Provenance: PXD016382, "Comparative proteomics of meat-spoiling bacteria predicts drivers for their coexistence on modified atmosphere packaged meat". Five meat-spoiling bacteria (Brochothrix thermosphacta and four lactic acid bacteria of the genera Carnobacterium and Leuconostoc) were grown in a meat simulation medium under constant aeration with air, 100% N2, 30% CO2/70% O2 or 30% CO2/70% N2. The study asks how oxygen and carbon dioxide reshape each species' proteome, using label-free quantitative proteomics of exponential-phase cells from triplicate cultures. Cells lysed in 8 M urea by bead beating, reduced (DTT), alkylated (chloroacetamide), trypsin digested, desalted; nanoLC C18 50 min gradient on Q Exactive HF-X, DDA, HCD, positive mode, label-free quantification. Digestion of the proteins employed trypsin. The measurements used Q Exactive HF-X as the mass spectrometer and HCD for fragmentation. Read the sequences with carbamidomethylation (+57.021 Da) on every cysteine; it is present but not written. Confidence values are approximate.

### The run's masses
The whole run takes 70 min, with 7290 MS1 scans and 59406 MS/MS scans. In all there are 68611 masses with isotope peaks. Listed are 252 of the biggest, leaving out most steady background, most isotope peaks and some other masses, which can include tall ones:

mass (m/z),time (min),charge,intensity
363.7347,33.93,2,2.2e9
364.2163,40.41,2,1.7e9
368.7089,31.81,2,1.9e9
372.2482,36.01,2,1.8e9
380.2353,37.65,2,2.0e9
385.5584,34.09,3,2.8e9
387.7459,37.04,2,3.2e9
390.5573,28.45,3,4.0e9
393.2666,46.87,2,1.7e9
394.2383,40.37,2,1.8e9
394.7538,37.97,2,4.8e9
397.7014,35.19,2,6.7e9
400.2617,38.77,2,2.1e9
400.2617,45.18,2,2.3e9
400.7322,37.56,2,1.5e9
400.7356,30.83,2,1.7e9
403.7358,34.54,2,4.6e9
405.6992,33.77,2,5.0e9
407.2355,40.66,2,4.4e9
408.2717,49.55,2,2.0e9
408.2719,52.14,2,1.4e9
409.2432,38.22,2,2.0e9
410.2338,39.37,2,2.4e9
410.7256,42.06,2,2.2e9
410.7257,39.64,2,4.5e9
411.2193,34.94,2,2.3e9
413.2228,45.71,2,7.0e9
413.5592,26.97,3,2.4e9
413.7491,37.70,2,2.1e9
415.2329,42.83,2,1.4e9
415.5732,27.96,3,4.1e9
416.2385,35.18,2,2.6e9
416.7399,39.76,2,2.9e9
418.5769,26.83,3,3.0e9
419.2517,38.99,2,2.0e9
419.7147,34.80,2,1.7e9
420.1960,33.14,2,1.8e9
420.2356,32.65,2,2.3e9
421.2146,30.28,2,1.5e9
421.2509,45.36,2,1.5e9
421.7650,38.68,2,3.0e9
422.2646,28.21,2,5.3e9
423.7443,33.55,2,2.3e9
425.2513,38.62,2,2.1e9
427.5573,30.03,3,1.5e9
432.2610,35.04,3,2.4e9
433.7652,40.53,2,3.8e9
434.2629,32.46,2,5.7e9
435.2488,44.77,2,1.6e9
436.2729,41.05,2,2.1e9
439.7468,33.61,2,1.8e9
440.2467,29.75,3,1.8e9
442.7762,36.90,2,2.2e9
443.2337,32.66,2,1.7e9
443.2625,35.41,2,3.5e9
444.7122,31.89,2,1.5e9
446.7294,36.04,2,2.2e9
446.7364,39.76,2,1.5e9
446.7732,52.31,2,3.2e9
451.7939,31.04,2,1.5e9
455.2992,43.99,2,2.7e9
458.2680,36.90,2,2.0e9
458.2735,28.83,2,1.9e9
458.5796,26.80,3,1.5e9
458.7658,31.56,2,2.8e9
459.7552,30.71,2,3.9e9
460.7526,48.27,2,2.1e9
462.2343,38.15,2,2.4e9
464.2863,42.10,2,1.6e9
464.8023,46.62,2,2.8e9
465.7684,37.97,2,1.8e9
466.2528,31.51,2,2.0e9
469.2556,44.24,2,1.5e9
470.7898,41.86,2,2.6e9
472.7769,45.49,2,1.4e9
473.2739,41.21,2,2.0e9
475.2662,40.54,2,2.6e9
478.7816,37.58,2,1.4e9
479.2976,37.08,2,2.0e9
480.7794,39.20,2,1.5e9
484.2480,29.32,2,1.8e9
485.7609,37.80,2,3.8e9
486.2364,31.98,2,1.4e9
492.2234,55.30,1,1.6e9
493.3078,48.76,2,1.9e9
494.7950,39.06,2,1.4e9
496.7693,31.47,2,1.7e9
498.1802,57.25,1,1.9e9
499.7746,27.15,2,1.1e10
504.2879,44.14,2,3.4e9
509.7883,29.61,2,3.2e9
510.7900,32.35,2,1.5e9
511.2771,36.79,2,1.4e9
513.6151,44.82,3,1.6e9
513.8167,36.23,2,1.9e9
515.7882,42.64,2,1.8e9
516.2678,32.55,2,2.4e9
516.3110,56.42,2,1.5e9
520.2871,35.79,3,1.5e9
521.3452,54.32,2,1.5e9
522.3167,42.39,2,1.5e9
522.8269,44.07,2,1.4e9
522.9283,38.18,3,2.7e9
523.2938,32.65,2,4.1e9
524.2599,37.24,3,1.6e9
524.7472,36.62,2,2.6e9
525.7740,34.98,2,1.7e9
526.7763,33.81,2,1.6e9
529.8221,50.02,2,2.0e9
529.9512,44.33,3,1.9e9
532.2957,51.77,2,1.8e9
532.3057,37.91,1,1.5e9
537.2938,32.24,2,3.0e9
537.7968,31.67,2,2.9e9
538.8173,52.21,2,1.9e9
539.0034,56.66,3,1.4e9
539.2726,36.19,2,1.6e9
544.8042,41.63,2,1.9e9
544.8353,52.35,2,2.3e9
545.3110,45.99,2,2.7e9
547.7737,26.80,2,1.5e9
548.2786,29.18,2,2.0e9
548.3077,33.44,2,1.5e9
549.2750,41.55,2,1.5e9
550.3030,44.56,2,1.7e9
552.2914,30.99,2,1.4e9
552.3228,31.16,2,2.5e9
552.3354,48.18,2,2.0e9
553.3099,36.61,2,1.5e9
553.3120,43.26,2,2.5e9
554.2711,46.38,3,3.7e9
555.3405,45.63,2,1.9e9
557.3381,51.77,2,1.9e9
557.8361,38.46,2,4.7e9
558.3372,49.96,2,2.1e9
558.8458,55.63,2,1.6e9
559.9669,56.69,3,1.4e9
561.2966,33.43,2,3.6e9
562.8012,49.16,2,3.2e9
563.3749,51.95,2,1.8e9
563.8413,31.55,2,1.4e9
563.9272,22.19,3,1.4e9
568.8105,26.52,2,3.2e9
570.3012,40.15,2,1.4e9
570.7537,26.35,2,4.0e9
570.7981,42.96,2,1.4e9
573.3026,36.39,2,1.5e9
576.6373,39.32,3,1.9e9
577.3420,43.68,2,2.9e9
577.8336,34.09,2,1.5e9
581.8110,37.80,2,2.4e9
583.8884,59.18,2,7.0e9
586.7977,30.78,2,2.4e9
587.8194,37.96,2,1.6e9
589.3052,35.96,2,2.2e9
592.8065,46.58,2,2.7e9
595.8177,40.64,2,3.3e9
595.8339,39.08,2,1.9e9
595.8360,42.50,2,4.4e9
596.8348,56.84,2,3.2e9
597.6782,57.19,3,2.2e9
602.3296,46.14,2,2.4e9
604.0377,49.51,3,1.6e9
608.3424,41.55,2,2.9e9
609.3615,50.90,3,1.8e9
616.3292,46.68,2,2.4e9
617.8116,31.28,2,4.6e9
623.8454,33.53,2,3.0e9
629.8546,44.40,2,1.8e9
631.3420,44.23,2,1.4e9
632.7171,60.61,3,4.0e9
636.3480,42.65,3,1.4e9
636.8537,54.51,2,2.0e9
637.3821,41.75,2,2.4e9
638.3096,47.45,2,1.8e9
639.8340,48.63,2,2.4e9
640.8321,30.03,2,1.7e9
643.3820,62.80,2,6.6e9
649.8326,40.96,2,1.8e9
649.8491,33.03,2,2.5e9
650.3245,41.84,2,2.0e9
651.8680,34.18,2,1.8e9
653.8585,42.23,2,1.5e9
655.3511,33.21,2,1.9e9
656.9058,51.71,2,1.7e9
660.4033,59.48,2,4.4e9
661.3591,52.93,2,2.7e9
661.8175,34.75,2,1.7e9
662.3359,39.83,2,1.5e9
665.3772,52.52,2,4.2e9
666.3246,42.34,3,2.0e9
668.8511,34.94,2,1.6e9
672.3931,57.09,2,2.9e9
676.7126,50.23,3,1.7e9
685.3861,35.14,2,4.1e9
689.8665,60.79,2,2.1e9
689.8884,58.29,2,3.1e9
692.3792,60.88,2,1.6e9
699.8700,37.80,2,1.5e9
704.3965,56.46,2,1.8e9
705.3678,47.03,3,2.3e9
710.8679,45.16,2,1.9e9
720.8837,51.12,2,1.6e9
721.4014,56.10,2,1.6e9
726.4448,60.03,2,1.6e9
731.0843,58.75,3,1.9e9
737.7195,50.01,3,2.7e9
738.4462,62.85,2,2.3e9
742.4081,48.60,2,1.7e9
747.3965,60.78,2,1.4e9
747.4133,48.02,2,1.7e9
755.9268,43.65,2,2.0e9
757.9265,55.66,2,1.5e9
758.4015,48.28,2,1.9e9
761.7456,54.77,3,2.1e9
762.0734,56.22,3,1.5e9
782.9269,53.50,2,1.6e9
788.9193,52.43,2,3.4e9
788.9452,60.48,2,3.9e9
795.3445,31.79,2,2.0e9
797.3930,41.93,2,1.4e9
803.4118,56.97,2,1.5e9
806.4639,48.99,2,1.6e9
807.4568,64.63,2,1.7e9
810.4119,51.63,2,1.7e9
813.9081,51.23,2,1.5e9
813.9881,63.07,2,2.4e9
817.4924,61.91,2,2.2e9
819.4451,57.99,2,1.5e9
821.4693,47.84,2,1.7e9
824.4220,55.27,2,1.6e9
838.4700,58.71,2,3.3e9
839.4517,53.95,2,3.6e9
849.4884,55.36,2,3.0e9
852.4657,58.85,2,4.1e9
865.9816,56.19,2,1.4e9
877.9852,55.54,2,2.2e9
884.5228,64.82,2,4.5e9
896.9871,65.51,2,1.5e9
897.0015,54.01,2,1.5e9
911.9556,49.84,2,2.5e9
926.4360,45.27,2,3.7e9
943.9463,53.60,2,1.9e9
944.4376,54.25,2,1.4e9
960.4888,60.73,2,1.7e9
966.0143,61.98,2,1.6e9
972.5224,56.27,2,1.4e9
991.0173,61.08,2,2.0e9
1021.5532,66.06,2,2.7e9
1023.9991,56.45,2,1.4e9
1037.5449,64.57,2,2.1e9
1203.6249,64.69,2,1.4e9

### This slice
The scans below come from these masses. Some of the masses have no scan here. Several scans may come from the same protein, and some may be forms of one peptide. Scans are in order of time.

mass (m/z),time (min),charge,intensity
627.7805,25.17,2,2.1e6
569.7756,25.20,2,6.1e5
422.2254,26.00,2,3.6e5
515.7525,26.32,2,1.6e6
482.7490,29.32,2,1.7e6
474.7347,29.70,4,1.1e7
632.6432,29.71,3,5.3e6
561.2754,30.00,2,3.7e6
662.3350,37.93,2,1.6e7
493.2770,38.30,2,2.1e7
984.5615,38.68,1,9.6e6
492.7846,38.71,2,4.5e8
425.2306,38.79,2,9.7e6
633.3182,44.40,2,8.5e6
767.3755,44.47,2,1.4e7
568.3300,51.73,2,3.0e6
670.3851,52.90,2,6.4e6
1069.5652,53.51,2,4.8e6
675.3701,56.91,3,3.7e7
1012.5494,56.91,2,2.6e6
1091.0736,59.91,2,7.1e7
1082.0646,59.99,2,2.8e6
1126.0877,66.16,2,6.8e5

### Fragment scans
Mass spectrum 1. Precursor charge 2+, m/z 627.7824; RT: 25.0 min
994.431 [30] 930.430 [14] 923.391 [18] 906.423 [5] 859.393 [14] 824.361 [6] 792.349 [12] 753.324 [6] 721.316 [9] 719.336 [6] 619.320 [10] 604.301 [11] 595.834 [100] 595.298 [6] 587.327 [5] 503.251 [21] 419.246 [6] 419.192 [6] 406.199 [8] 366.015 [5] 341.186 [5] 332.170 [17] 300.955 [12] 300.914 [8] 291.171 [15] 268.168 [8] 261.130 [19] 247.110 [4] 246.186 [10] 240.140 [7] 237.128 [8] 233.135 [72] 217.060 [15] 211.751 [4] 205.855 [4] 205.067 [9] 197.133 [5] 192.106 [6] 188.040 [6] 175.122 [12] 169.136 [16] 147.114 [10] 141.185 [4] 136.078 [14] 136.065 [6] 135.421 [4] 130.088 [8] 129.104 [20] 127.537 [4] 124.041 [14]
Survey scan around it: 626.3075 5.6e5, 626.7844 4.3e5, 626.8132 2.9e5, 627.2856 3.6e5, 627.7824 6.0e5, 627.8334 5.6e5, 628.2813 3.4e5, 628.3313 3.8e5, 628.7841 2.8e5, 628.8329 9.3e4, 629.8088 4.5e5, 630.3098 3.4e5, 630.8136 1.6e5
Fragment annotation:
y1 +K: 147.114
y3 +SG: 291.171
y4 +D: 406.199
y5 +P: 503.251
y6 +T: 604.301
y7 +D: 719.336
y9 +GM[Oxidation]: 923.391
y10 +A: 994.431
b2 +M[Oxidation]I: 261.130
b3 +A: 332.170
y1-H2O: 129.104
y1-NH3: 130.088
y9-CH4SO: 859.393
y10-CH4SO: 930.430
b2-CH4SO: 197.133
b3-CH4SO: 268.168
a2: 233.135
Top hit: M[Oxidation]IAGM[Oxidation]DTPDSGK, 0.99
Source protein: ABC transporter ATP-binding protein (BTBSAS_140015, A0A1D2LAS6)

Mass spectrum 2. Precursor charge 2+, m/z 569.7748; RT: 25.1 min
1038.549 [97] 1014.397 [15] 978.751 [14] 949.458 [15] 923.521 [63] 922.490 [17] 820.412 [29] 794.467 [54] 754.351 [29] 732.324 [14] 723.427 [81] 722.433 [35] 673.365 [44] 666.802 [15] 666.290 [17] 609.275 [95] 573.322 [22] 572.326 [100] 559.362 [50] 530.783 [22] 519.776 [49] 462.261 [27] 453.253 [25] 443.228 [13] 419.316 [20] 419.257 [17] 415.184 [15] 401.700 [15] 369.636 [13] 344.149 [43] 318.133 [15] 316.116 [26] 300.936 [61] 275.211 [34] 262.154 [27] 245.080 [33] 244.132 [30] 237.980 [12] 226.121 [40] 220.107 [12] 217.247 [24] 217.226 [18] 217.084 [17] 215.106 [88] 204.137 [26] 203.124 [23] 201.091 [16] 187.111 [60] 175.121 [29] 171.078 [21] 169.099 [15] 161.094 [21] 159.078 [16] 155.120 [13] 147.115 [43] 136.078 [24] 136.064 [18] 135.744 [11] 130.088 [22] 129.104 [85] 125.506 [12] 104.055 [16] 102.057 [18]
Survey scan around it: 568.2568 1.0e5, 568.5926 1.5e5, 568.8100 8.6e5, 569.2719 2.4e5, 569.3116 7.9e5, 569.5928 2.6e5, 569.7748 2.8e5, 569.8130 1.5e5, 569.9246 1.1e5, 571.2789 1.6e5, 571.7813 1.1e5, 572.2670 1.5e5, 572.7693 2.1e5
Fragment annotation:
y1 +R: 175.121
y2 +S: 262.154
y5 +PNV: 572.326
y6 +T: 673.365
y7 +M[Oxidation]: 820.412
y8 +E: 949.458
b3 +TSE: 318.133
y7-H2O^2: 401.700
b2-H2O: 171.078
a2: 161.094
imm. E: 102.057
imm. M: 104.055
Top hit: TSEM[Oxidation]TPNVSR at M+1, 0.99
Source protein: Aldehyde dehydrogenase (BTBSAS_60093, A0A2X0QFS3)

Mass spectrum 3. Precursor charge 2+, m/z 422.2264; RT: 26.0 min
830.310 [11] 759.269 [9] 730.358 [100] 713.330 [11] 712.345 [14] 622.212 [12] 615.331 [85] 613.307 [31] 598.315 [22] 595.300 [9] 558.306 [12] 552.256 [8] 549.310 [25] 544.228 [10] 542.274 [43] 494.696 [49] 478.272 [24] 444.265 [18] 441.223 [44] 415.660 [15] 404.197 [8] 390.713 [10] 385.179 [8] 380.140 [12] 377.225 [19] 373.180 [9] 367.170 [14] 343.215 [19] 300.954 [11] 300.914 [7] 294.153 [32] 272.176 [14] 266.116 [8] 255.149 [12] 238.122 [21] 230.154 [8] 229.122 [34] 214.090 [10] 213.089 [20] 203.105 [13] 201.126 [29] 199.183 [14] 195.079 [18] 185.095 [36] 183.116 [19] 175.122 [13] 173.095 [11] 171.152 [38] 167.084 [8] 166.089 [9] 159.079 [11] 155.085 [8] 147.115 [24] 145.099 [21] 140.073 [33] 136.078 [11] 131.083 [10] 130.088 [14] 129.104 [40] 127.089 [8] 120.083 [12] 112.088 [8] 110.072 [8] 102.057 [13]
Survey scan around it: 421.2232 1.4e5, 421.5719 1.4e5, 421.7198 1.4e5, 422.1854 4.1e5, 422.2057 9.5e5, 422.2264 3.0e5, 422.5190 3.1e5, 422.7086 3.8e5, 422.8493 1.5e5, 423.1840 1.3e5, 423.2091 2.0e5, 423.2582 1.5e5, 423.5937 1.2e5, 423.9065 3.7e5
Fragment annotation:
y1 +R: 175.122
y2 +P: 272.176
y3 +A: 343.215
y4 +T: 444.265
y5 +N: 558.306
y6 +G: 615.331
y7 +D: 730.358
b2 +ID: 229.122
y2-NH3: 255.149
y7-H2O: 712.345
y7-NH3: 713.330
a2: 201.126
imm. R-NH3: 112.088
Top hit: IDGNTAPR, 0.99
Source protein: Anti-sigma factor antagonist (rsbV, A0A1D2K883)

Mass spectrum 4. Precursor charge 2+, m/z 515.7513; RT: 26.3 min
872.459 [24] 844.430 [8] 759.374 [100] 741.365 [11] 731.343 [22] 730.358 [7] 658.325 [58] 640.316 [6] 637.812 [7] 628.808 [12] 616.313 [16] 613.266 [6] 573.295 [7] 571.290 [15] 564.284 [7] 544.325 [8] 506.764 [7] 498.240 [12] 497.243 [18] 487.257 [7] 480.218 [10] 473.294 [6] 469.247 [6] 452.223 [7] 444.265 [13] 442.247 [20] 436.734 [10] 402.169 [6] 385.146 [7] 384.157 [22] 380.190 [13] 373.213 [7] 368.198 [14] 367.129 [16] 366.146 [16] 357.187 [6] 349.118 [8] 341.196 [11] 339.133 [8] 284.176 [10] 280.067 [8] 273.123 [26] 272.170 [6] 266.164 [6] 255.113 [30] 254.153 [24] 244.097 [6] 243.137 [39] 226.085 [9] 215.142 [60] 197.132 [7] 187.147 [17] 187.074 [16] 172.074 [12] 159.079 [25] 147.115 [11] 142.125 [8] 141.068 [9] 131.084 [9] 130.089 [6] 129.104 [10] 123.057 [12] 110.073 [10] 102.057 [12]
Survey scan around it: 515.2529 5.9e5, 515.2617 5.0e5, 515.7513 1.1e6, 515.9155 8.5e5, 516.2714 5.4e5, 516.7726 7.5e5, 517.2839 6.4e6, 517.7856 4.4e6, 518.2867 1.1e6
Fragment annotation:
y4: 444.265
y6 +GN[Deamidated]: 616.313
y7 +D: 731.343
y8 +I: 844.430
b2 +GE: 187.074
a2: 159.079
imm. E: 102.057
Top hit: GEIDGN[Deamidated]TAPR, 0.90
Source protein: Anti-sigma factor antagonist (rsbV, A0A1D2K883)

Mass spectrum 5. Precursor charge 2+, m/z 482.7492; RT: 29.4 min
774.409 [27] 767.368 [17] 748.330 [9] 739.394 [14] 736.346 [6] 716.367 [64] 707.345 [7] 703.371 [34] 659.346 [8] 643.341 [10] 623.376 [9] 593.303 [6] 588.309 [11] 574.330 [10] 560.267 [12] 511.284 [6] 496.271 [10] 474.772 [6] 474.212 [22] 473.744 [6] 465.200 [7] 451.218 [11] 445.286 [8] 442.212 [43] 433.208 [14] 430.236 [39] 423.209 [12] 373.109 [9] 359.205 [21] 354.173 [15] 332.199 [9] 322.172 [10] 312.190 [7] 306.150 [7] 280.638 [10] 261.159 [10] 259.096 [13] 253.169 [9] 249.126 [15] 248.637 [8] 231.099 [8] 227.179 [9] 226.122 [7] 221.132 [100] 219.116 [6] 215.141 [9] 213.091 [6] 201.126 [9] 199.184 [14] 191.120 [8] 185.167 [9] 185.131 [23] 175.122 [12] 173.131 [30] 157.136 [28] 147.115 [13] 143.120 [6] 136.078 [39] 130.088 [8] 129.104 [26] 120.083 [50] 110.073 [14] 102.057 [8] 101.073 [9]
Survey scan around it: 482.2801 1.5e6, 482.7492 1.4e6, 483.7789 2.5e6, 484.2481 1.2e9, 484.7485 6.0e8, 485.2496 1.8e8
Fragment annotation:
y1 +K: 147.115
y4 +PGE: 430.236
y6 +SA: 588.309
y7 +A: 659.346
y8 +G: 716.367
b2 +TF: 249.126
b3 +G: 306.150
y1-H2O: 129.104
y1-NH3: 130.088
a2: 221.132
parent-H2O^2: 473.744
int(APG): 226.122
imm. E: 102.057
imm. F: 120.083
Top hit: TFGASAPGEK, 0.99
Source protein: Transketolase (tkt, A0A1D2K664)

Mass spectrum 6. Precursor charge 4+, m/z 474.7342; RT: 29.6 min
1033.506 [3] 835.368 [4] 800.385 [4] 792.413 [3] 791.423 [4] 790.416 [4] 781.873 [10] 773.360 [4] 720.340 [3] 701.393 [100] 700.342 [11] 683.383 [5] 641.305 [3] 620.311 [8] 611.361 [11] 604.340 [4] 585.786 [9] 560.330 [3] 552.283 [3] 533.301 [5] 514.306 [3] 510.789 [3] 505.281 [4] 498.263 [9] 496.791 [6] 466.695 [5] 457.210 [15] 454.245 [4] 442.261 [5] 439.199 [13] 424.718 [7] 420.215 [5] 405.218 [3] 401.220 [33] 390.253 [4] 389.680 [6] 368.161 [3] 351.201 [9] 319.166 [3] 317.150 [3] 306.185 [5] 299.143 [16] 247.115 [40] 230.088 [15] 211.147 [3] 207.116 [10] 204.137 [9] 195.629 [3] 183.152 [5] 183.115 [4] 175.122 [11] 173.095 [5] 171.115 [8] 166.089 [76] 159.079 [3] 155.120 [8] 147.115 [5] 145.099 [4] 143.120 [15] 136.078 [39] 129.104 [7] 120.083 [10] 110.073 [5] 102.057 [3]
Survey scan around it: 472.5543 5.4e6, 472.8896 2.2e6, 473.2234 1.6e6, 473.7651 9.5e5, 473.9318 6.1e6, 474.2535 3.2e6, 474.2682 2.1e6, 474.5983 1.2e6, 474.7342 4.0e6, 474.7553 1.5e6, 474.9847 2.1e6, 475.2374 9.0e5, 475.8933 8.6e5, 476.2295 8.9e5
Fragment annotation:
y1 +R: 175.122
y3 +SK: 390.253
y3^2: 195.629
y4 +D: 505.281
y5 +D: 620.311
y7 +GL: 790.416
y9 +NE: 1033.506
y10^2 +H: 585.786
y12^2 +TQ: 700.342
y13^2 +Y: 781.873
b2 +VA: 171.115
y11-NH3^2: 641.305
y13-NH3^2: 773.360
a2: 143.120
a3: 306.185
imm. E: 102.057
imm. H: 110.073
imm. Y: 136.078
Top hit: VAYYTQHNEGLDDSKR, 0.99
Source protein: ABC transporter ATP-binding protein (BTBSAS_140015, A0A1D2LAS6)
Likely interfering peptide: ATEHLKEPLPER [z=3] - b2 173.095, y3 401.220, b4 439.199, y4 514.306, b5 552.283, y5 611.361

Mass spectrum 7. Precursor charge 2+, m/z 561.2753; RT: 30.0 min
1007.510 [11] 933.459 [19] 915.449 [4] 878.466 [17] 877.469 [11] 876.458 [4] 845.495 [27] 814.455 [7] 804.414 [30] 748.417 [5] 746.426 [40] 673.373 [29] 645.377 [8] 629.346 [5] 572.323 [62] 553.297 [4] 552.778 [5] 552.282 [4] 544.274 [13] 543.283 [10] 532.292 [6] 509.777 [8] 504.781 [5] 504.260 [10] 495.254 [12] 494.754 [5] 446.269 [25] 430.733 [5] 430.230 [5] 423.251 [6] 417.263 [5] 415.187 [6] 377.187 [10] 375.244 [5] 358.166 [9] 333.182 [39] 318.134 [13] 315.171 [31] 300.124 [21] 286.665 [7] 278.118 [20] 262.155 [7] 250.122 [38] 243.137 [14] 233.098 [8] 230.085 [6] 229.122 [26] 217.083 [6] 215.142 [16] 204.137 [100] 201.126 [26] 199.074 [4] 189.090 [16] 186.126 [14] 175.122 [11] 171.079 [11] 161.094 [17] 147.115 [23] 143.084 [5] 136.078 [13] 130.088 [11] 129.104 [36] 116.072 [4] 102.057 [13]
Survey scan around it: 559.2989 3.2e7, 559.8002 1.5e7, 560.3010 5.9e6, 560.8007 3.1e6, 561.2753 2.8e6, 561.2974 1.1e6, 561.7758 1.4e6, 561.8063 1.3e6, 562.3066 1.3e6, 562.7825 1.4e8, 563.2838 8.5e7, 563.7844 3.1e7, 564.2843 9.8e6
Fragment annotation:
y1 +R: 175.122
y2 +S: 262.155
y5 +PNV: 572.323
y5^2: 286.665
y6 +T: 673.373
y7 +M: 804.414
y8 +E: 933.459
b2 +TS: 189.090
b3 +E: 318.134
y8-H2O: 915.449
b2-H2O: 171.079
b3-H2O: 300.124
a2: 161.094
imm. E: 102.057
Top hit: TSEMTPNVSR, 0.99
Source protein: Aldehyde dehydrogenase (BTBSAS_60093, A0A2X0QFS3)
Likely interfering peptide: NYVTLDNKR [z=2] - b2 278.118, b3 377.187, y3 417.263, y4 532.292, y5 645.377, y6 746.426, y7 845.495

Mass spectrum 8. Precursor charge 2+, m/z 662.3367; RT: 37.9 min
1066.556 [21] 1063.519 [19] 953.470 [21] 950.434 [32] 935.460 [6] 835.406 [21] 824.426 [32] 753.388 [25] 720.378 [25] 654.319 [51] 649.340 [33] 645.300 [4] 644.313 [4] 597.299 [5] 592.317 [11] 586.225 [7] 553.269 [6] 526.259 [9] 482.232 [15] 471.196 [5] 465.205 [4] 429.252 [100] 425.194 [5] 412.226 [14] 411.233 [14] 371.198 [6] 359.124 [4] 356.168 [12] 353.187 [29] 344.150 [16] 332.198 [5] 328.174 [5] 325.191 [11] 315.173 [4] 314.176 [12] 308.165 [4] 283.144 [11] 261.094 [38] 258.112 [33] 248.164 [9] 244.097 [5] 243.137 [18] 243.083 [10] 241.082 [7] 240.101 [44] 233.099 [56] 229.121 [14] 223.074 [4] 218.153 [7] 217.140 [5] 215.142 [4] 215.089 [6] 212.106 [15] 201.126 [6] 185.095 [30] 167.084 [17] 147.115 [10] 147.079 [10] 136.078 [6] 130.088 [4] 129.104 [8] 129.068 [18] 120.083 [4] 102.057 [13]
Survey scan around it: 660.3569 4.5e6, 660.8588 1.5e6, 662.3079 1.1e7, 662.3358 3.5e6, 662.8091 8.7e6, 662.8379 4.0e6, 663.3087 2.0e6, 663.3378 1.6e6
Fragment annotation:
y1 +K: 147.115
y2 +T: 248.164
y3 +Y: 411.233
y4 +D: 526.259
y5 +A: 597.299
y6 +G: 654.319
y7 +V: 753.388
y8 +A: 824.426
y9 +E: 953.470
y10 +L: 1066.556
b2 +EQ: 258.112
b3 +L: 371.198
y1-H2O: 129.104
y1-NH3: 130.088
y9-H2O: 935.460
b2-H2O: 240.101
b2-NH3: 241.082
b3-H2O: 353.187
b4-H2O: 482.232
b5-H2O: 553.269
a1: 102.057
int(GAD): 244.097
int(LEA): 314.176
imm. Y: 136.078
Top hit: EQLEAVGADYTK, 0.99
Source protein: ABC transporter ATP-binding protein (BTBSAS_140015, A0A1D2LAS6)
Likely interfering peptide: EMLDDAGYPNAK [z=2] - y2 218.153, b2 261.094, y3 332.198, y4 429.252, y5 592.317, y6 649.340, y7 720.378, y8 835.406, y9 950.434, y10 1063.519

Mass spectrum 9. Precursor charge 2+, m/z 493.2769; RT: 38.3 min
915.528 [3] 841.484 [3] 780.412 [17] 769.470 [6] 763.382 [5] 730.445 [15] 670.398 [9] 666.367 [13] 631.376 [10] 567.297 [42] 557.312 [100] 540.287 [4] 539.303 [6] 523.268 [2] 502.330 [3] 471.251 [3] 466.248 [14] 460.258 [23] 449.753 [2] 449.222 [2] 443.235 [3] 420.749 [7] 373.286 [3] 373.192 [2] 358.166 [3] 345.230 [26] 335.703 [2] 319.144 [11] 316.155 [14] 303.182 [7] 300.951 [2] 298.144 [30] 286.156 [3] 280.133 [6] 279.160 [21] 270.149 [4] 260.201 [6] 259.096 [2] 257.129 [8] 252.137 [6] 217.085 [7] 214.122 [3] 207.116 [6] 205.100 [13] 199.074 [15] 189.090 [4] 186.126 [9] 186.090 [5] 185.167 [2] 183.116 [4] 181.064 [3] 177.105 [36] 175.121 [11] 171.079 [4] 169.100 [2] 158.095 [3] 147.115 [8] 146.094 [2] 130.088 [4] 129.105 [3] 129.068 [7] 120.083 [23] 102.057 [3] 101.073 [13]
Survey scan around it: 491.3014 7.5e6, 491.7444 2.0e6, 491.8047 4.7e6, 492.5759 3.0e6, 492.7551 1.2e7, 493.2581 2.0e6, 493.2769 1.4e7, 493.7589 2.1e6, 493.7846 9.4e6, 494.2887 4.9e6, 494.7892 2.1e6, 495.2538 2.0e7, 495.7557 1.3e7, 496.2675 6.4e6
Fragment annotation:
y1 +R: 175.121
y3 +AV: 345.230
y4 +N[Deamidated]: 460.258
y5 +P: 557.312
y5^2: 279.160
y6 +L: 670.398
y6^2: 335.703
y7 +V: 769.470
b2 +ES: 217.085
b3 +V: 316.155
y1-NH3: 158.095
y4-NH3: 443.235
y5-NH3: 540.287
b2-H2O: 199.074
b3-H2O: 298.144
a1: 102.057
a2: 189.090
Top hit: ESVLPN[Deamidated]AVR, 0.99
Source protein: Transketolase (tkt, A0A1D2K664)

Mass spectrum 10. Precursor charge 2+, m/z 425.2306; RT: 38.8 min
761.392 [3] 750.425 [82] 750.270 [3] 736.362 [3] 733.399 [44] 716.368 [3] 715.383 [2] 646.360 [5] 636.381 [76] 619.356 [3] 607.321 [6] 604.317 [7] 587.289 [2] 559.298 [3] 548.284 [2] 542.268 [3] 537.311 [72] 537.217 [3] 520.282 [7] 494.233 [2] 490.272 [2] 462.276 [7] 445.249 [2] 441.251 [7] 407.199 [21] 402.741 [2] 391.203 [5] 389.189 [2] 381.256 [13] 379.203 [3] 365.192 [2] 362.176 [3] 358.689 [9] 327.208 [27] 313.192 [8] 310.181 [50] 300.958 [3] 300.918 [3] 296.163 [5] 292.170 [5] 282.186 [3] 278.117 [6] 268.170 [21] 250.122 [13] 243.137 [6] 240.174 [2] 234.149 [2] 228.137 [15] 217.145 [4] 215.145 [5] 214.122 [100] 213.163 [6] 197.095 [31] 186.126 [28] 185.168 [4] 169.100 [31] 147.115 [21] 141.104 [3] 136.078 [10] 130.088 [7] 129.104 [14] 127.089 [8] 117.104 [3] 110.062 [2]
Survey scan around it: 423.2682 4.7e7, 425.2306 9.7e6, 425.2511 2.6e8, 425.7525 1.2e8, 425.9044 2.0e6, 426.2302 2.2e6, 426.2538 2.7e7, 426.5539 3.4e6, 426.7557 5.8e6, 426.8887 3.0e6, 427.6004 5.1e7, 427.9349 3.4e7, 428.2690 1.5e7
Fragment annotation:
y1 +K: 147.115
y2 +S: 234.149
y3 +M: 365.192
y4 +E: 494.233
y5 +I: 607.321
y6 +E: 736.362
b2 +LE: 243.137
y1-H2O: 129.104
y1-NH3: 130.088
a2: 215.145
Top hit: LEIEMSK, 0.90
Source protein: Anti-sigma factor antagonist (rsbV, A0A1D2K883)

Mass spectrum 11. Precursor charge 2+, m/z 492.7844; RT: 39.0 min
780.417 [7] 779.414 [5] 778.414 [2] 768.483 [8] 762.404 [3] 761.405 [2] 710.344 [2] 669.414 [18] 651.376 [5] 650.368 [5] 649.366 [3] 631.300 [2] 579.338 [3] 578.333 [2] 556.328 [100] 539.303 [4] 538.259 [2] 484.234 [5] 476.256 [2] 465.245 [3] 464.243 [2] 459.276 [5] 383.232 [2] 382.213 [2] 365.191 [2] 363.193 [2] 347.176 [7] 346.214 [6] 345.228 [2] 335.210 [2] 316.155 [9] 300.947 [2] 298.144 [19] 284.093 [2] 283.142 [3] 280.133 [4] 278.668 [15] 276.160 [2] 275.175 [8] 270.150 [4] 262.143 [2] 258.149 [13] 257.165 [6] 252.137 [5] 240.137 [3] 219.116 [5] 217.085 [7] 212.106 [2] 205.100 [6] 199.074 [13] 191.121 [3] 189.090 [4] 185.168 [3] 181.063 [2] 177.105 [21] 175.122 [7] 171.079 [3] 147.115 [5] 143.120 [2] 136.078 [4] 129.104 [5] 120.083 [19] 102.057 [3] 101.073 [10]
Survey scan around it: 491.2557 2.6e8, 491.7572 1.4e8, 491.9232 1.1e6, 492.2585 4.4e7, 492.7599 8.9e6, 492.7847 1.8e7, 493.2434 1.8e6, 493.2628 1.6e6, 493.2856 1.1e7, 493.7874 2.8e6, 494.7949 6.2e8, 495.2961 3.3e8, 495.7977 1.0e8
Compared with scan 9, this peptide measures about 0.99 Da lighter. The peaks in common include scan 9's b2, b3, y1 and y3. Shifted by that mass, divided by the ion's charge: that scan's y4 to 459.276, y5 to 556.328, y5^2 to 278.668, y6 to 669.414, y6^2 to 335.210.
Fragment annotation:
y1 +R: 175.122
y3 +AV: 345.228
y4 +N: 459.276
y5 +P: 556.328
y5^2: 278.668
y6 +L: 669.414
y6^2: 335.210
y7 +V: 768.483
b2 +ES: 217.085
b3 +V: 316.155
y2-NH3: 257.165
y5-NH3: 539.303
b2-H2O: 199.074
b3-H2O: 298.144
a1: 102.057
a2: 189.090
int(PN): 212.106
int(PNA): 283.142
int(PNAV): 382.213
Top hit: ESVLPNAVR, 0.99
Source protein: Transketolase (tkt, A0A1D2K664)

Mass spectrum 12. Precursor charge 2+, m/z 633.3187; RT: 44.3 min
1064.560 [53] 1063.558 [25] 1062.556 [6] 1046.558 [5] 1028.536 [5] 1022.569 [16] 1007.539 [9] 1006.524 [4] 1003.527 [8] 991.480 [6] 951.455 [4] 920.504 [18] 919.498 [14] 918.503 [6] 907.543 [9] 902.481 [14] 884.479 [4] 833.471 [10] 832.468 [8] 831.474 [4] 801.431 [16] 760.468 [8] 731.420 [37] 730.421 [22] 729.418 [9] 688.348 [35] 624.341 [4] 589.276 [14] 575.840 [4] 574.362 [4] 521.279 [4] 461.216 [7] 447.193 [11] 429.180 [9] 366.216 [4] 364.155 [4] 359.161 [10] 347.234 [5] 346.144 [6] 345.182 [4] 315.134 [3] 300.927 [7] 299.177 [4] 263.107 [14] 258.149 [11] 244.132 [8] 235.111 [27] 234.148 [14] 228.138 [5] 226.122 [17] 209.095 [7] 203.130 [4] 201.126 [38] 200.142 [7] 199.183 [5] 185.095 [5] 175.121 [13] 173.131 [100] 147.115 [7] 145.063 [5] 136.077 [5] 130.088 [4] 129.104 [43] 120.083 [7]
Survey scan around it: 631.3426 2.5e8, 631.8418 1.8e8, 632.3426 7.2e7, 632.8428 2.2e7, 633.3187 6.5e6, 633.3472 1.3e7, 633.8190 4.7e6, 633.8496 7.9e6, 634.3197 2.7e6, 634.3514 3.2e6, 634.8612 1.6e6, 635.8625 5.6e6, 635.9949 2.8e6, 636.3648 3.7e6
Fragment annotation:
y1 +R: 175.121
y4 +NGD: 461.216
y5 +Q: 589.276
y6 +V: 688.348
y7 +I: 801.431
y8 +T: 902.481
y9 +T: 1003.527
b2 +DF: 263.107
b3 +T: 364.155
b3-H2O: 346.144
b4-H2O: 447.193
a2: 235.111
imm. F: 120.083
Top hit: DFTTIVQNGDR, 0.99
Source protein: ABC transporter ATP-binding protein (BTBSAS_140015, A0A1D2LAS6)
Likely interfering peptide: DKDFSVNIISK [z=2] - y1 147.115, y2 234.148, b2 244.132, y3 347.234, b3 359.161, y5 574.362, y7 760.468, y9 1022.569

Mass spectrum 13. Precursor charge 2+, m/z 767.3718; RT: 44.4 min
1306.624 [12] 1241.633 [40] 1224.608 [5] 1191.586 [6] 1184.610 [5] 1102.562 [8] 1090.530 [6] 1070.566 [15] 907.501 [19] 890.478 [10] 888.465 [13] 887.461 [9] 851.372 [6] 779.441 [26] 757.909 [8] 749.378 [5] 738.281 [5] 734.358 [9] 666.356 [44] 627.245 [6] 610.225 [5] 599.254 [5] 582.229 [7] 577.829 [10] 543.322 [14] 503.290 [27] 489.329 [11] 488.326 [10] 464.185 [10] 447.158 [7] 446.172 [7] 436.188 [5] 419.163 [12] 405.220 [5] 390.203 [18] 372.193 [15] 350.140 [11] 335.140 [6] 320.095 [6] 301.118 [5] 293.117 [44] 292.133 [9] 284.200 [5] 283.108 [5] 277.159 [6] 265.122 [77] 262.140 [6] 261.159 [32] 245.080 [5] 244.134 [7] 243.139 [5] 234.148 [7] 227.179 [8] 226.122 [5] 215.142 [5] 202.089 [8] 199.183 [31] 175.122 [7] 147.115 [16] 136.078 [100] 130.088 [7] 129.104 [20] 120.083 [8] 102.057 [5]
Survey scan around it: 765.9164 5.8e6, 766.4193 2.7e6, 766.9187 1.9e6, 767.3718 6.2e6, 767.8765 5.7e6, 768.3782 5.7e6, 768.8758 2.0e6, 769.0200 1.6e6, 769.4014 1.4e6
Fragment annotation:
y1 +K: 147.115
y2 +N: 261.159
y3 +E: 390.203
y4 +L: 503.290
y5 +Y: 666.356
y6 +I: 779.441
y7 +Q: 907.501
y8 +Y: 1070.566
y9 +N: 1184.610
y10 +G: 1241.633
b2 +YE: 293.117
b3 +G: 350.140
b4 +N: 464.185
b5 +Y: 627.245
y1-H2O: 129.104
y1-NH3: 130.088
y2-NH3: 244.134
y3-H2O: 372.193
y7-NH3: 890.478
y10-NH3: 1224.608
b4-H2O: 446.172
b4-NH3: 447.158
b5-NH3: 610.225
b6-NH3: 738.281
b7-NH3: 851.372
a2: 265.122
a4: 436.188
a5: 599.254
int(LE-CO): 215.142
int(LE): 243.139
int(IY): 277.159
int(EGN-H2O): 283.108
int(YQ): 292.133
int(EGN): 301.118
int(GNY): 335.140
int(YQI): 405.220
imm. E: 102.057
imm. Y: 136.078
Top hit: YEGNYQIYLENK, 0.90
Source protein: ABC transporter ATP-binding protein (BTBSAS_140015, A0A1D2LAS6)

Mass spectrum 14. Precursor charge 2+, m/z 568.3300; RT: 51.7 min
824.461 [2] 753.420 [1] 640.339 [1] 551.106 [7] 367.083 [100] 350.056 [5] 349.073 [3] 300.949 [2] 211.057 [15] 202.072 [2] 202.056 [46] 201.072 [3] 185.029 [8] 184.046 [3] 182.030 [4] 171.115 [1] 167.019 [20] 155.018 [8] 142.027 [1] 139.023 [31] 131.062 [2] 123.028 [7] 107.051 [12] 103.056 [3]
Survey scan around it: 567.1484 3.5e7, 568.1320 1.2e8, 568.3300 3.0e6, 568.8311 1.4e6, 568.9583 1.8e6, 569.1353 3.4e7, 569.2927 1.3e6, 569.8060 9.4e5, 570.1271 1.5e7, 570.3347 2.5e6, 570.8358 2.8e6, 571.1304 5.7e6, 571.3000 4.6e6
Fragment annotation:
y6: 640.339
y7 +L: 753.420
y8 +A: 824.461
a2: 171.115
Top hit: TPLALFSATSK, 0.90
Source protein: Aldehyde dehydrogenase (BTBSAS_60093, A0A2X0QFS3)

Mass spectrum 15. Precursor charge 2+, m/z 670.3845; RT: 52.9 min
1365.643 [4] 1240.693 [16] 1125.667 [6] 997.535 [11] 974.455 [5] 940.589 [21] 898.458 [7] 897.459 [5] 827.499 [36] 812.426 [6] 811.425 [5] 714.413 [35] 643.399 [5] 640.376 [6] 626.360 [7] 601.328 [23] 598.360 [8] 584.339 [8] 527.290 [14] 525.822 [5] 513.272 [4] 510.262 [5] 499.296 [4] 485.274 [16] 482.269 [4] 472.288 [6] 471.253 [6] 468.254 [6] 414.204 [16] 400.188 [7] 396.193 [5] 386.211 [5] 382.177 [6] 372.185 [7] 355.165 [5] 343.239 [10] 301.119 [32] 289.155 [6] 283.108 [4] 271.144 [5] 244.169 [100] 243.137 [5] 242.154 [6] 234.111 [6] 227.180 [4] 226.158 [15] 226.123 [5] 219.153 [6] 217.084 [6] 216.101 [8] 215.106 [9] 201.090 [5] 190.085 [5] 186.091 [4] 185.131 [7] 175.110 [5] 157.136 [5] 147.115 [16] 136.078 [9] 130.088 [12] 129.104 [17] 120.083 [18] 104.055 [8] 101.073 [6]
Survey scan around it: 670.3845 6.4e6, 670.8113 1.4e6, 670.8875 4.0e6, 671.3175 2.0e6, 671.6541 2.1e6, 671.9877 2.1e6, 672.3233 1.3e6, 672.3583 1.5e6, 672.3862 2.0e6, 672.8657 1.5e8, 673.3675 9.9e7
Fragment annotation:
y1 +K: 147.115
y2 +P: 244.169
y3 +V: 343.239
y4 +E: 472.288
y5 +E: 601.328
y6 +I: 714.413
y7 +L: 827.499
y8 +L: 940.589
y10 +GQ: 1125.667
y11 +N[Deamidated]: 1240.693
b2 +VN[Deamidated]: 215.106
b4 +GQ: 400.188
b5 +L: 513.272
b6 +L: 626.360
b9 +IEE: 997.535
y1-H2O: 129.104
y1-NH3: 130.088
y2-H2O: 226.158
y9-H2O^2: 525.822
b4-H2O: 382.177
a6: 598.360
int(GQ): 186.091
int(LL): 227.180
int(QL): 242.154
int(IE): 243.137
int(N[Deamidated]GQ): 301.119
int(N[Deamidated]GQL): 414.204
int(IEEV): 471.253
imm. Q: 101.073
Top hit: VN[Deamidated]GQLLIEEVPK, 0.99
Source protein: Anti-sigma factor antagonist (rsbV, A0A1D2K883)

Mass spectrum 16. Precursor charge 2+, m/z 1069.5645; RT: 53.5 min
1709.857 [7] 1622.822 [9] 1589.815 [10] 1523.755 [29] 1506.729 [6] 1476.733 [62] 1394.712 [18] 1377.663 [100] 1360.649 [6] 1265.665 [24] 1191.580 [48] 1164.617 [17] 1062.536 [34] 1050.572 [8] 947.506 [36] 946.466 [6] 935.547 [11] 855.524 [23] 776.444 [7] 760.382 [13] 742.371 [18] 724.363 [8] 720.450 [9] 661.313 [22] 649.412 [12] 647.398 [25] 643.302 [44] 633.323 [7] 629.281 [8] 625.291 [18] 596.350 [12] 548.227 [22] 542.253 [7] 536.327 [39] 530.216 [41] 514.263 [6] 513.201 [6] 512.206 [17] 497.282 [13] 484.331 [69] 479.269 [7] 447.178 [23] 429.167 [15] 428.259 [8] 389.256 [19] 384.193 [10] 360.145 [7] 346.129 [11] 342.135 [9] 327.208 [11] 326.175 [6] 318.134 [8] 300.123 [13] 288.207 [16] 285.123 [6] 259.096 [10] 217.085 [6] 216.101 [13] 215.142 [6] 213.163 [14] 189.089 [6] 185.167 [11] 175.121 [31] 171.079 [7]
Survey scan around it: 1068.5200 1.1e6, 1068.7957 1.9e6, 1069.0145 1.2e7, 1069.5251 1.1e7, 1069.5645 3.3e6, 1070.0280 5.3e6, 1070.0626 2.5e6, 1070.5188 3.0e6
Fragment annotation:
y1 +R: 175.121
y2 +L: 288.207
y3 +T: 389.256
y4 +F: 536.327
y5 +I: 649.412
y6 +A: 720.450
y8 +NT: 935.547
y9 +D: 1050.572
y10 +N: 1164.617
y11 +T: 1265.665
y12 +E: 1394.712
y13 +E: 1523.755
y14 +V: 1622.822
y15 +S: 1709.857
b2 +VL: 213.163
b3 +N: 327.208
b4 +T: 428.259
y13-NH3: 1506.729
b5-H2O: 497.282
b6-H2O: 596.350
a2: 185.167
int(EET-H2O): 342.135
int(EET): 360.145
Top hit: VLNTSVEETNDNTAIFTLR at M+1, 0.99
Source protein: Anti-sigma factor antagonist (rsbV, A0A1D2K883)

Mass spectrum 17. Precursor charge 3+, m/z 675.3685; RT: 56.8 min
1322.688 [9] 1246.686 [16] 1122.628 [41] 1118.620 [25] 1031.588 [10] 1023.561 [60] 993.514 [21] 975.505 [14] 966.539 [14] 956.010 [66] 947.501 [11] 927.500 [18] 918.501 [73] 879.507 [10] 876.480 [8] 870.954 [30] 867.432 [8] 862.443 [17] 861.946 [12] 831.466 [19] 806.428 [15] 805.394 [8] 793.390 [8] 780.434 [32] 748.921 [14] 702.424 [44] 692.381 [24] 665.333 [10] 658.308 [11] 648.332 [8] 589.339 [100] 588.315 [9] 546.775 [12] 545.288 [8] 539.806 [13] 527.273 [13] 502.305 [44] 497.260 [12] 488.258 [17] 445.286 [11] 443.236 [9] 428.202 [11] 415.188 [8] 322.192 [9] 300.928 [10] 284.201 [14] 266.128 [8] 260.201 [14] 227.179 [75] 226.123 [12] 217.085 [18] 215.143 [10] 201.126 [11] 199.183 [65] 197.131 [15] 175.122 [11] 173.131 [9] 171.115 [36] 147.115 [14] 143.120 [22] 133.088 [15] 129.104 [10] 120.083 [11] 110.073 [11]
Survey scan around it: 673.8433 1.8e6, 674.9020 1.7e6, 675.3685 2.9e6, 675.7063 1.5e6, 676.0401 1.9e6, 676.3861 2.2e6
Fragment annotation:
y1 +K: 147.115
y2 +L: 260.201
y4 +GQ: 445.286
y5 +G: 502.305
y6 +S: 589.339
y7 +L: 702.424
y8 +E: 831.466
y9 +S: 918.501
y10 +I: 1031.588
y11 +S: 1118.620
y12 +Q: 1246.686
y13^2 +H: 692.381
y14^2 +I: 748.921
y15^2 +D: 806.428
y16^2 +E: 870.954
y17^2 +I: 927.500
y18^2 +G: 956.010
b2 +LG: 171.115
b3 +I: 284.201
b9: 993.514
b9^2: 497.260
b12 +ISE: 1322.688
y1-H2O: 129.104
y16-H2O^2: 861.946
y16-NH3^2: 862.443
y18-NH3^2: 947.501
b9-H2O: 975.505
b9-H2O^2: 488.258
b10-NH3^2: 545.288
b11-H2O^2: 588.315
a2: 143.120
int(SI-CO): 173.131
int(SI): 201.126
int(SE): 217.085
int(HQ): 266.128
int(GIED): 415.188
imm. H: 110.073
Top hit: LGIEDIHQSISELSGGQLK, 0.99
Source protein: ABC transporter ATP-binding protein (BTBSAS_140015, A0A1D2LAS6)
Likely interfering peptide: LLVGSVTEYVIR [z=2] - y1 175.122, b2 227.179, y6 780.434, y7 879.507, y8 966.539, y9 1023.561, y10 1122.628

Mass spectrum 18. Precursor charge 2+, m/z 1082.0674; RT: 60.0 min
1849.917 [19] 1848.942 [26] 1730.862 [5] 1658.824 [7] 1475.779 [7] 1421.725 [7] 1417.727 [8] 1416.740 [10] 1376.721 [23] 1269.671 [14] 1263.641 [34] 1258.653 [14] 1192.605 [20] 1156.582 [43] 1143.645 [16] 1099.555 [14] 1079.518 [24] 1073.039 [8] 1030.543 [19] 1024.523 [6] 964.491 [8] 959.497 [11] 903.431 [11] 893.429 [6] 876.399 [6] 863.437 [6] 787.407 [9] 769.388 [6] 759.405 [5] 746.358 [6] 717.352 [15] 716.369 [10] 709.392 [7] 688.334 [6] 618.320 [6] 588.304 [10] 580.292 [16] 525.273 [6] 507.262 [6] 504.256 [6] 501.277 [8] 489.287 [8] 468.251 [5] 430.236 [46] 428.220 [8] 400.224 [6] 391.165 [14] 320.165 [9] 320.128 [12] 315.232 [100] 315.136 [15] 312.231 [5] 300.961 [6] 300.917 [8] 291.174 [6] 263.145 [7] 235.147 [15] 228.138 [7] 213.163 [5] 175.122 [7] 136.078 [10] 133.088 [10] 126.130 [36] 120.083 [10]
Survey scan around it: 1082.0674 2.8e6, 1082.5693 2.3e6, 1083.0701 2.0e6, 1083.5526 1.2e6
Fragment annotation:
y4: 430.236
y5 +A: 501.277
y6 +S: 588.304
y8 +GA: 716.369
y9 +F: 863.437
y10 +T: 964.491
y11 +D: 1079.518
y12 +I: 1192.605
y13 +A: 1263.641
y14 +I: 1376.721
y15 +V: 1475.779
y18 +D[Dehydrated]GT: 1730.862
b2 +YV: 263.145
b3 +G: 320.165
b7: 688.334
b8 +V: 787.407
b8-H2O: 769.388
a2: 235.147
imm. F: 120.083
imm. Y: 136.078
Top hit: YVGLD[Dehydrated]GTVIAIDTFGASAPGEK, 0.50; else YVGLDGT[Dehydrated]VIAIDTFGASAPGEK, 0.40
Source protein: Transketolase (tkt, A0A1D2K664)

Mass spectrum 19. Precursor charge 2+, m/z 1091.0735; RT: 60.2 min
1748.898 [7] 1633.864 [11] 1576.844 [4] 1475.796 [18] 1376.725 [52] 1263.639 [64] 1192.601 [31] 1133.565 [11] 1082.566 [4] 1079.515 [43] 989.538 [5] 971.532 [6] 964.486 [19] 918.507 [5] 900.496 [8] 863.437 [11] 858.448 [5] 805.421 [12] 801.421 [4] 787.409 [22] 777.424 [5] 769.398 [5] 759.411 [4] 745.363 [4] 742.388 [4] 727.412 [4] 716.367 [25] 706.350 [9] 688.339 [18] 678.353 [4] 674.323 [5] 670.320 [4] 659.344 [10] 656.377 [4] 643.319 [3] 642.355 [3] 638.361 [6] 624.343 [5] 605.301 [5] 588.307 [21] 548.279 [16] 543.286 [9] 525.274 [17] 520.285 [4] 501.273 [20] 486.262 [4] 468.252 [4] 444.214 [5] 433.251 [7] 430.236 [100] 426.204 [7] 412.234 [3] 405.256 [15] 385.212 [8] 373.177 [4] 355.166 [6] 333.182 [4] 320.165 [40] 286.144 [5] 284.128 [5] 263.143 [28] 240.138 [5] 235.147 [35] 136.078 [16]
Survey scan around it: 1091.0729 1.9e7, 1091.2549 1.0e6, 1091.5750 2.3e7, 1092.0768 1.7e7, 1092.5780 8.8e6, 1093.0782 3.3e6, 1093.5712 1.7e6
Compared with scan 5, this peptide measures about 1216.65 Da heavier. Shared peaks include that scan's y4, y6, y7 and y8.
Fragment annotation:
y3 +GEK: 333.182
y4 +P: 430.236
y5 +A: 501.273
y6 +S: 588.307
y7 +A: 659.344
y8 +G: 716.367
y9 +F: 863.437
y10 +T: 964.486
y11 +D: 1079.515
y12 +I: 1192.601
y13 +A: 1263.639
y14 +I: 1376.725
y15 +V: 1475.796
y16 +T: 1576.844
y17 +G: 1633.864
y18 +D: 1748.898
b2 +YV: 263.143
b3 +G: 320.165
b4 +L: 433.251
b5 +D: 548.279
b6 +G: 605.301
b7 +T: 706.350
b8 +V: 805.421
b9 +I: 918.507
b10 +A: 989.538
b7-H2O: 688.339
b8-H2O: 787.409
b9-H2O: 900.496
b10-H2O: 971.532
a2: 235.147
a4: 405.256
a5: 520.285
a7: 678.353
a8: 777.424
parent-NH3^2: 1082.566
int(PGE): 284.128
int(GLD): 286.144
int(APGE): 355.166
int(DGTV): 373.177
int(VGLD): 385.212
imm. Y: 136.078
Top hit: YVGLDGTVIAIDTFGASAPGEK, 0.99
Source protein: Transketolase (tkt, A0A1D2K664)

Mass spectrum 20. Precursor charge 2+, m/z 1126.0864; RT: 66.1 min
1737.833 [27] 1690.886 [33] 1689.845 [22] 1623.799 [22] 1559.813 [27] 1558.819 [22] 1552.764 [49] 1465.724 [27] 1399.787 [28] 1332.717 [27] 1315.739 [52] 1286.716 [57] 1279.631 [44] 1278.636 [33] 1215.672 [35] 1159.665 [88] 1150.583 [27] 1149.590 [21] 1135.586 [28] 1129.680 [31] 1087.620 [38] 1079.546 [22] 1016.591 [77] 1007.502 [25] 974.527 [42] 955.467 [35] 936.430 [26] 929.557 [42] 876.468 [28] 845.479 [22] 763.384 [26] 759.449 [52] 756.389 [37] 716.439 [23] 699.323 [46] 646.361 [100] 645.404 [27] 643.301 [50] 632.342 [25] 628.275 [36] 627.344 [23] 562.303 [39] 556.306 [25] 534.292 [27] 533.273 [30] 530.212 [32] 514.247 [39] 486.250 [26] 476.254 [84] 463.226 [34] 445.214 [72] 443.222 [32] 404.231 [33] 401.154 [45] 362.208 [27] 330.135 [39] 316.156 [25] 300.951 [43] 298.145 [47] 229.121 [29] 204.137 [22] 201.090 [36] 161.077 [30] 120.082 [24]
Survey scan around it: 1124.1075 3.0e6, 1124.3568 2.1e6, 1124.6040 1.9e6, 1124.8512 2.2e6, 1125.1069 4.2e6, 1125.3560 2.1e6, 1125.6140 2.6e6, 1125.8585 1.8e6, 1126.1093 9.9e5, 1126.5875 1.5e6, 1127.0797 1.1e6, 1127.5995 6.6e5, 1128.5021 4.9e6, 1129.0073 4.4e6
Fragment annotation:
y2 +GK: 204.137
y4 +GT: 362.208
y5 +N: 476.254
y7 +GI: 646.361
y8 +L: 759.449
y10 +GL: 929.557
y11 +S: 1016.591
y12 +I: 1129.680
y14 +GE: 1315.739
y16 +NE: 1558.819
b2 +DL: 229.121
b3 +S: 316.156
b4 +F: 463.226
b5 +V: 562.303
b8 +MNE: 936.430
b3-H2O: 298.145
b4-H2O: 445.214
imm. F: 120.082
y16 iso1: 1559.813
Top hit: DLSFVMNEGEISGLLGINGTGK, 0.99
Source protein: ABC transporter ATP-binding protein (BTBSAS_140015, A0A1D2LAS6)

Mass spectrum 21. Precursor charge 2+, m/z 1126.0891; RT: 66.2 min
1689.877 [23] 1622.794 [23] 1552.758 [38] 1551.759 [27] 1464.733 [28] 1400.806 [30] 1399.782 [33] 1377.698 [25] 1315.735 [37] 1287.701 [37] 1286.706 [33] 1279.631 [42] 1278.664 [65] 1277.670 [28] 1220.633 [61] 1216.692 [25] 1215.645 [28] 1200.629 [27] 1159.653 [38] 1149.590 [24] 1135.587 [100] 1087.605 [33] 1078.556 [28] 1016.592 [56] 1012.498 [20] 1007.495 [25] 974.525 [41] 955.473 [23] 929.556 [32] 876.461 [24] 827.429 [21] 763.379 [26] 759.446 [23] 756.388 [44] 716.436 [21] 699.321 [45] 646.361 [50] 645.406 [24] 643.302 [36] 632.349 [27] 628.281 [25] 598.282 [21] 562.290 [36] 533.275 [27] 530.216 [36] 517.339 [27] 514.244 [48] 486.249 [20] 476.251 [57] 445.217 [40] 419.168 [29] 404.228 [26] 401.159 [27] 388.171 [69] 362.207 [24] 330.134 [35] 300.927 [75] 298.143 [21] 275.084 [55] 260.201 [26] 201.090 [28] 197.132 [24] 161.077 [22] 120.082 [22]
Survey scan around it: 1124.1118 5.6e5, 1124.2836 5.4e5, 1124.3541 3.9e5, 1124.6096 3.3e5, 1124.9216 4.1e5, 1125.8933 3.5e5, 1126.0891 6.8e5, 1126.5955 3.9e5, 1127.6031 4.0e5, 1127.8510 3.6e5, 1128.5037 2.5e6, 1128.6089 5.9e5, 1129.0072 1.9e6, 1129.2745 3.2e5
Same precursor as scan 20 and at about the same time. Shared peaks include scan 20's b5, y4, y5, y7, y8, y10, y11 and y14.
Fragment annotation:
y4: 362.207
y5 +N: 476.251
y7 +GI: 646.361
y8 +L: 759.446
y10 +GL: 929.556
y11 +S: 1016.592
y14 +GEI: 1315.735
y17 +MNE: 1689.877
b5: 562.290
b3-H2O: 298.143
b4-H2O: 445.217
imm. F: 120.082
Top hit: DLSFVMNEGEISGLLGINGTGK, 0.90
Source protein: ABC transporter ATP-binding protein (BTBSAS_140015, A0A1D2LAS6)

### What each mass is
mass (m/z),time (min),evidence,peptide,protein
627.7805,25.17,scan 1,M[Oxidation]IAGM[Oxidation]DTPDSGK,ABC transporter ATP-binding protein (A0A1D2LAS6)
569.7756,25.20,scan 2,TSEM[Oxidation]TPNVSR at M+1,Aldehyde dehydrogenase (A0A2X0QFS3)
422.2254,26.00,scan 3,IDGNTAPR,rsbV
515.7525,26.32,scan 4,GEIDGN[Deamidated]TAPR,rsbV
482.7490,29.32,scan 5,TFGASAPGEK,tkt
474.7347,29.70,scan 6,VAYYTQHNEGLDDSKR,ABC transporter ATP-binding protein (A0A1D2LAS6)
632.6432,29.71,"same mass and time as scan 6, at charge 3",VAYYTQHNEGLDDSKR,ABC transporter ATP-binding protein (A0A1D2LAS6)
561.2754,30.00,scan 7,TSEMTPNVSR,Aldehyde dehydrogenase (A0A2X0QFS3)
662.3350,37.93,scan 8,EQLEAVGADYTK,ABC transporter ATP-binding protein (A0A1D2LAS6)
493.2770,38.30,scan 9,ESVLPN[Deamidated]AVR,tkt
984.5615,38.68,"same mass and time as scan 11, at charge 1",ESVLPNAVR,tkt
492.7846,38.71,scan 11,ESVLPNAVR,tkt
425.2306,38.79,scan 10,LEIEMSK,rsbV
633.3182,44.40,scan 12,DFTTIVQNGDR,ABC transporter ATP-binding protein (A0A1D2LAS6)
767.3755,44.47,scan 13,YEGNYQIYLENK,ABC transporter ATP-binding protein (A0A1D2LAS6)
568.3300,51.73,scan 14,TPLALFSATSK,Aldehyde dehydrogenase (A0A2X0QFS3)
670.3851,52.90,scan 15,VN[Deamidated]GQLLIEEVPK,rsbV
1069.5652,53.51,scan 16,VLNTSVEETNDNTAIFTLR at M+1,rsbV
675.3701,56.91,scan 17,LGIEDIHQSISELSGGQLK,ABC transporter ATP-binding protein (A0A1D2LAS6)
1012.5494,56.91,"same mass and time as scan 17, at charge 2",LGIEDIHQSISELSGGQLK,ABC transporter ATP-binding protein (A0A1D2LAS6)
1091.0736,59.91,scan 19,YVGLDGTVIAIDTFGASAPGEK,tkt
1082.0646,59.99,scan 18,YVGLD[Dehydrated]GTVIAIDTFGASAPGEK (site uncertain),tkt
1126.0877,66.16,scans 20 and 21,DLSFVMNEGEISGLLGINGTGK,ABC transporter ATP-binding protein (A0A1D2LAS6)

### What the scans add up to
- Scans 1, 6, 8, 12, 13, 17, 20 and 21: 7 peptides of ABC transporter ATP-binding protein (BTBSAS_140015, A0A1D2LAS6). These scans cover residues 21-42, 48-59, 147-165, 236-247, 337-347, 384-399 and 590-601 of its 632 residues.
- Scans 2, 7 and 14: 2 peptides of Aldehyde dehydrogenase (BTBSAS_60093, A0A2X0QFS3). These scans cover residues 91-101 and 141-150 of its 460 residues.
- Scans 3, 4, 10, 15 and 16: 5 peptides of Anti-sigma factor antagonist (rsbV, A0A1D2K883). These scans cover residues 2-37 and 74-85 of its 114 residues.
- Scans 5, 9, 11, 18 and 19: 3 peptides of Transketolase (tkt, A0A1D2K664). These scans cover residues 599-607 and 623-644 of its 663 residues.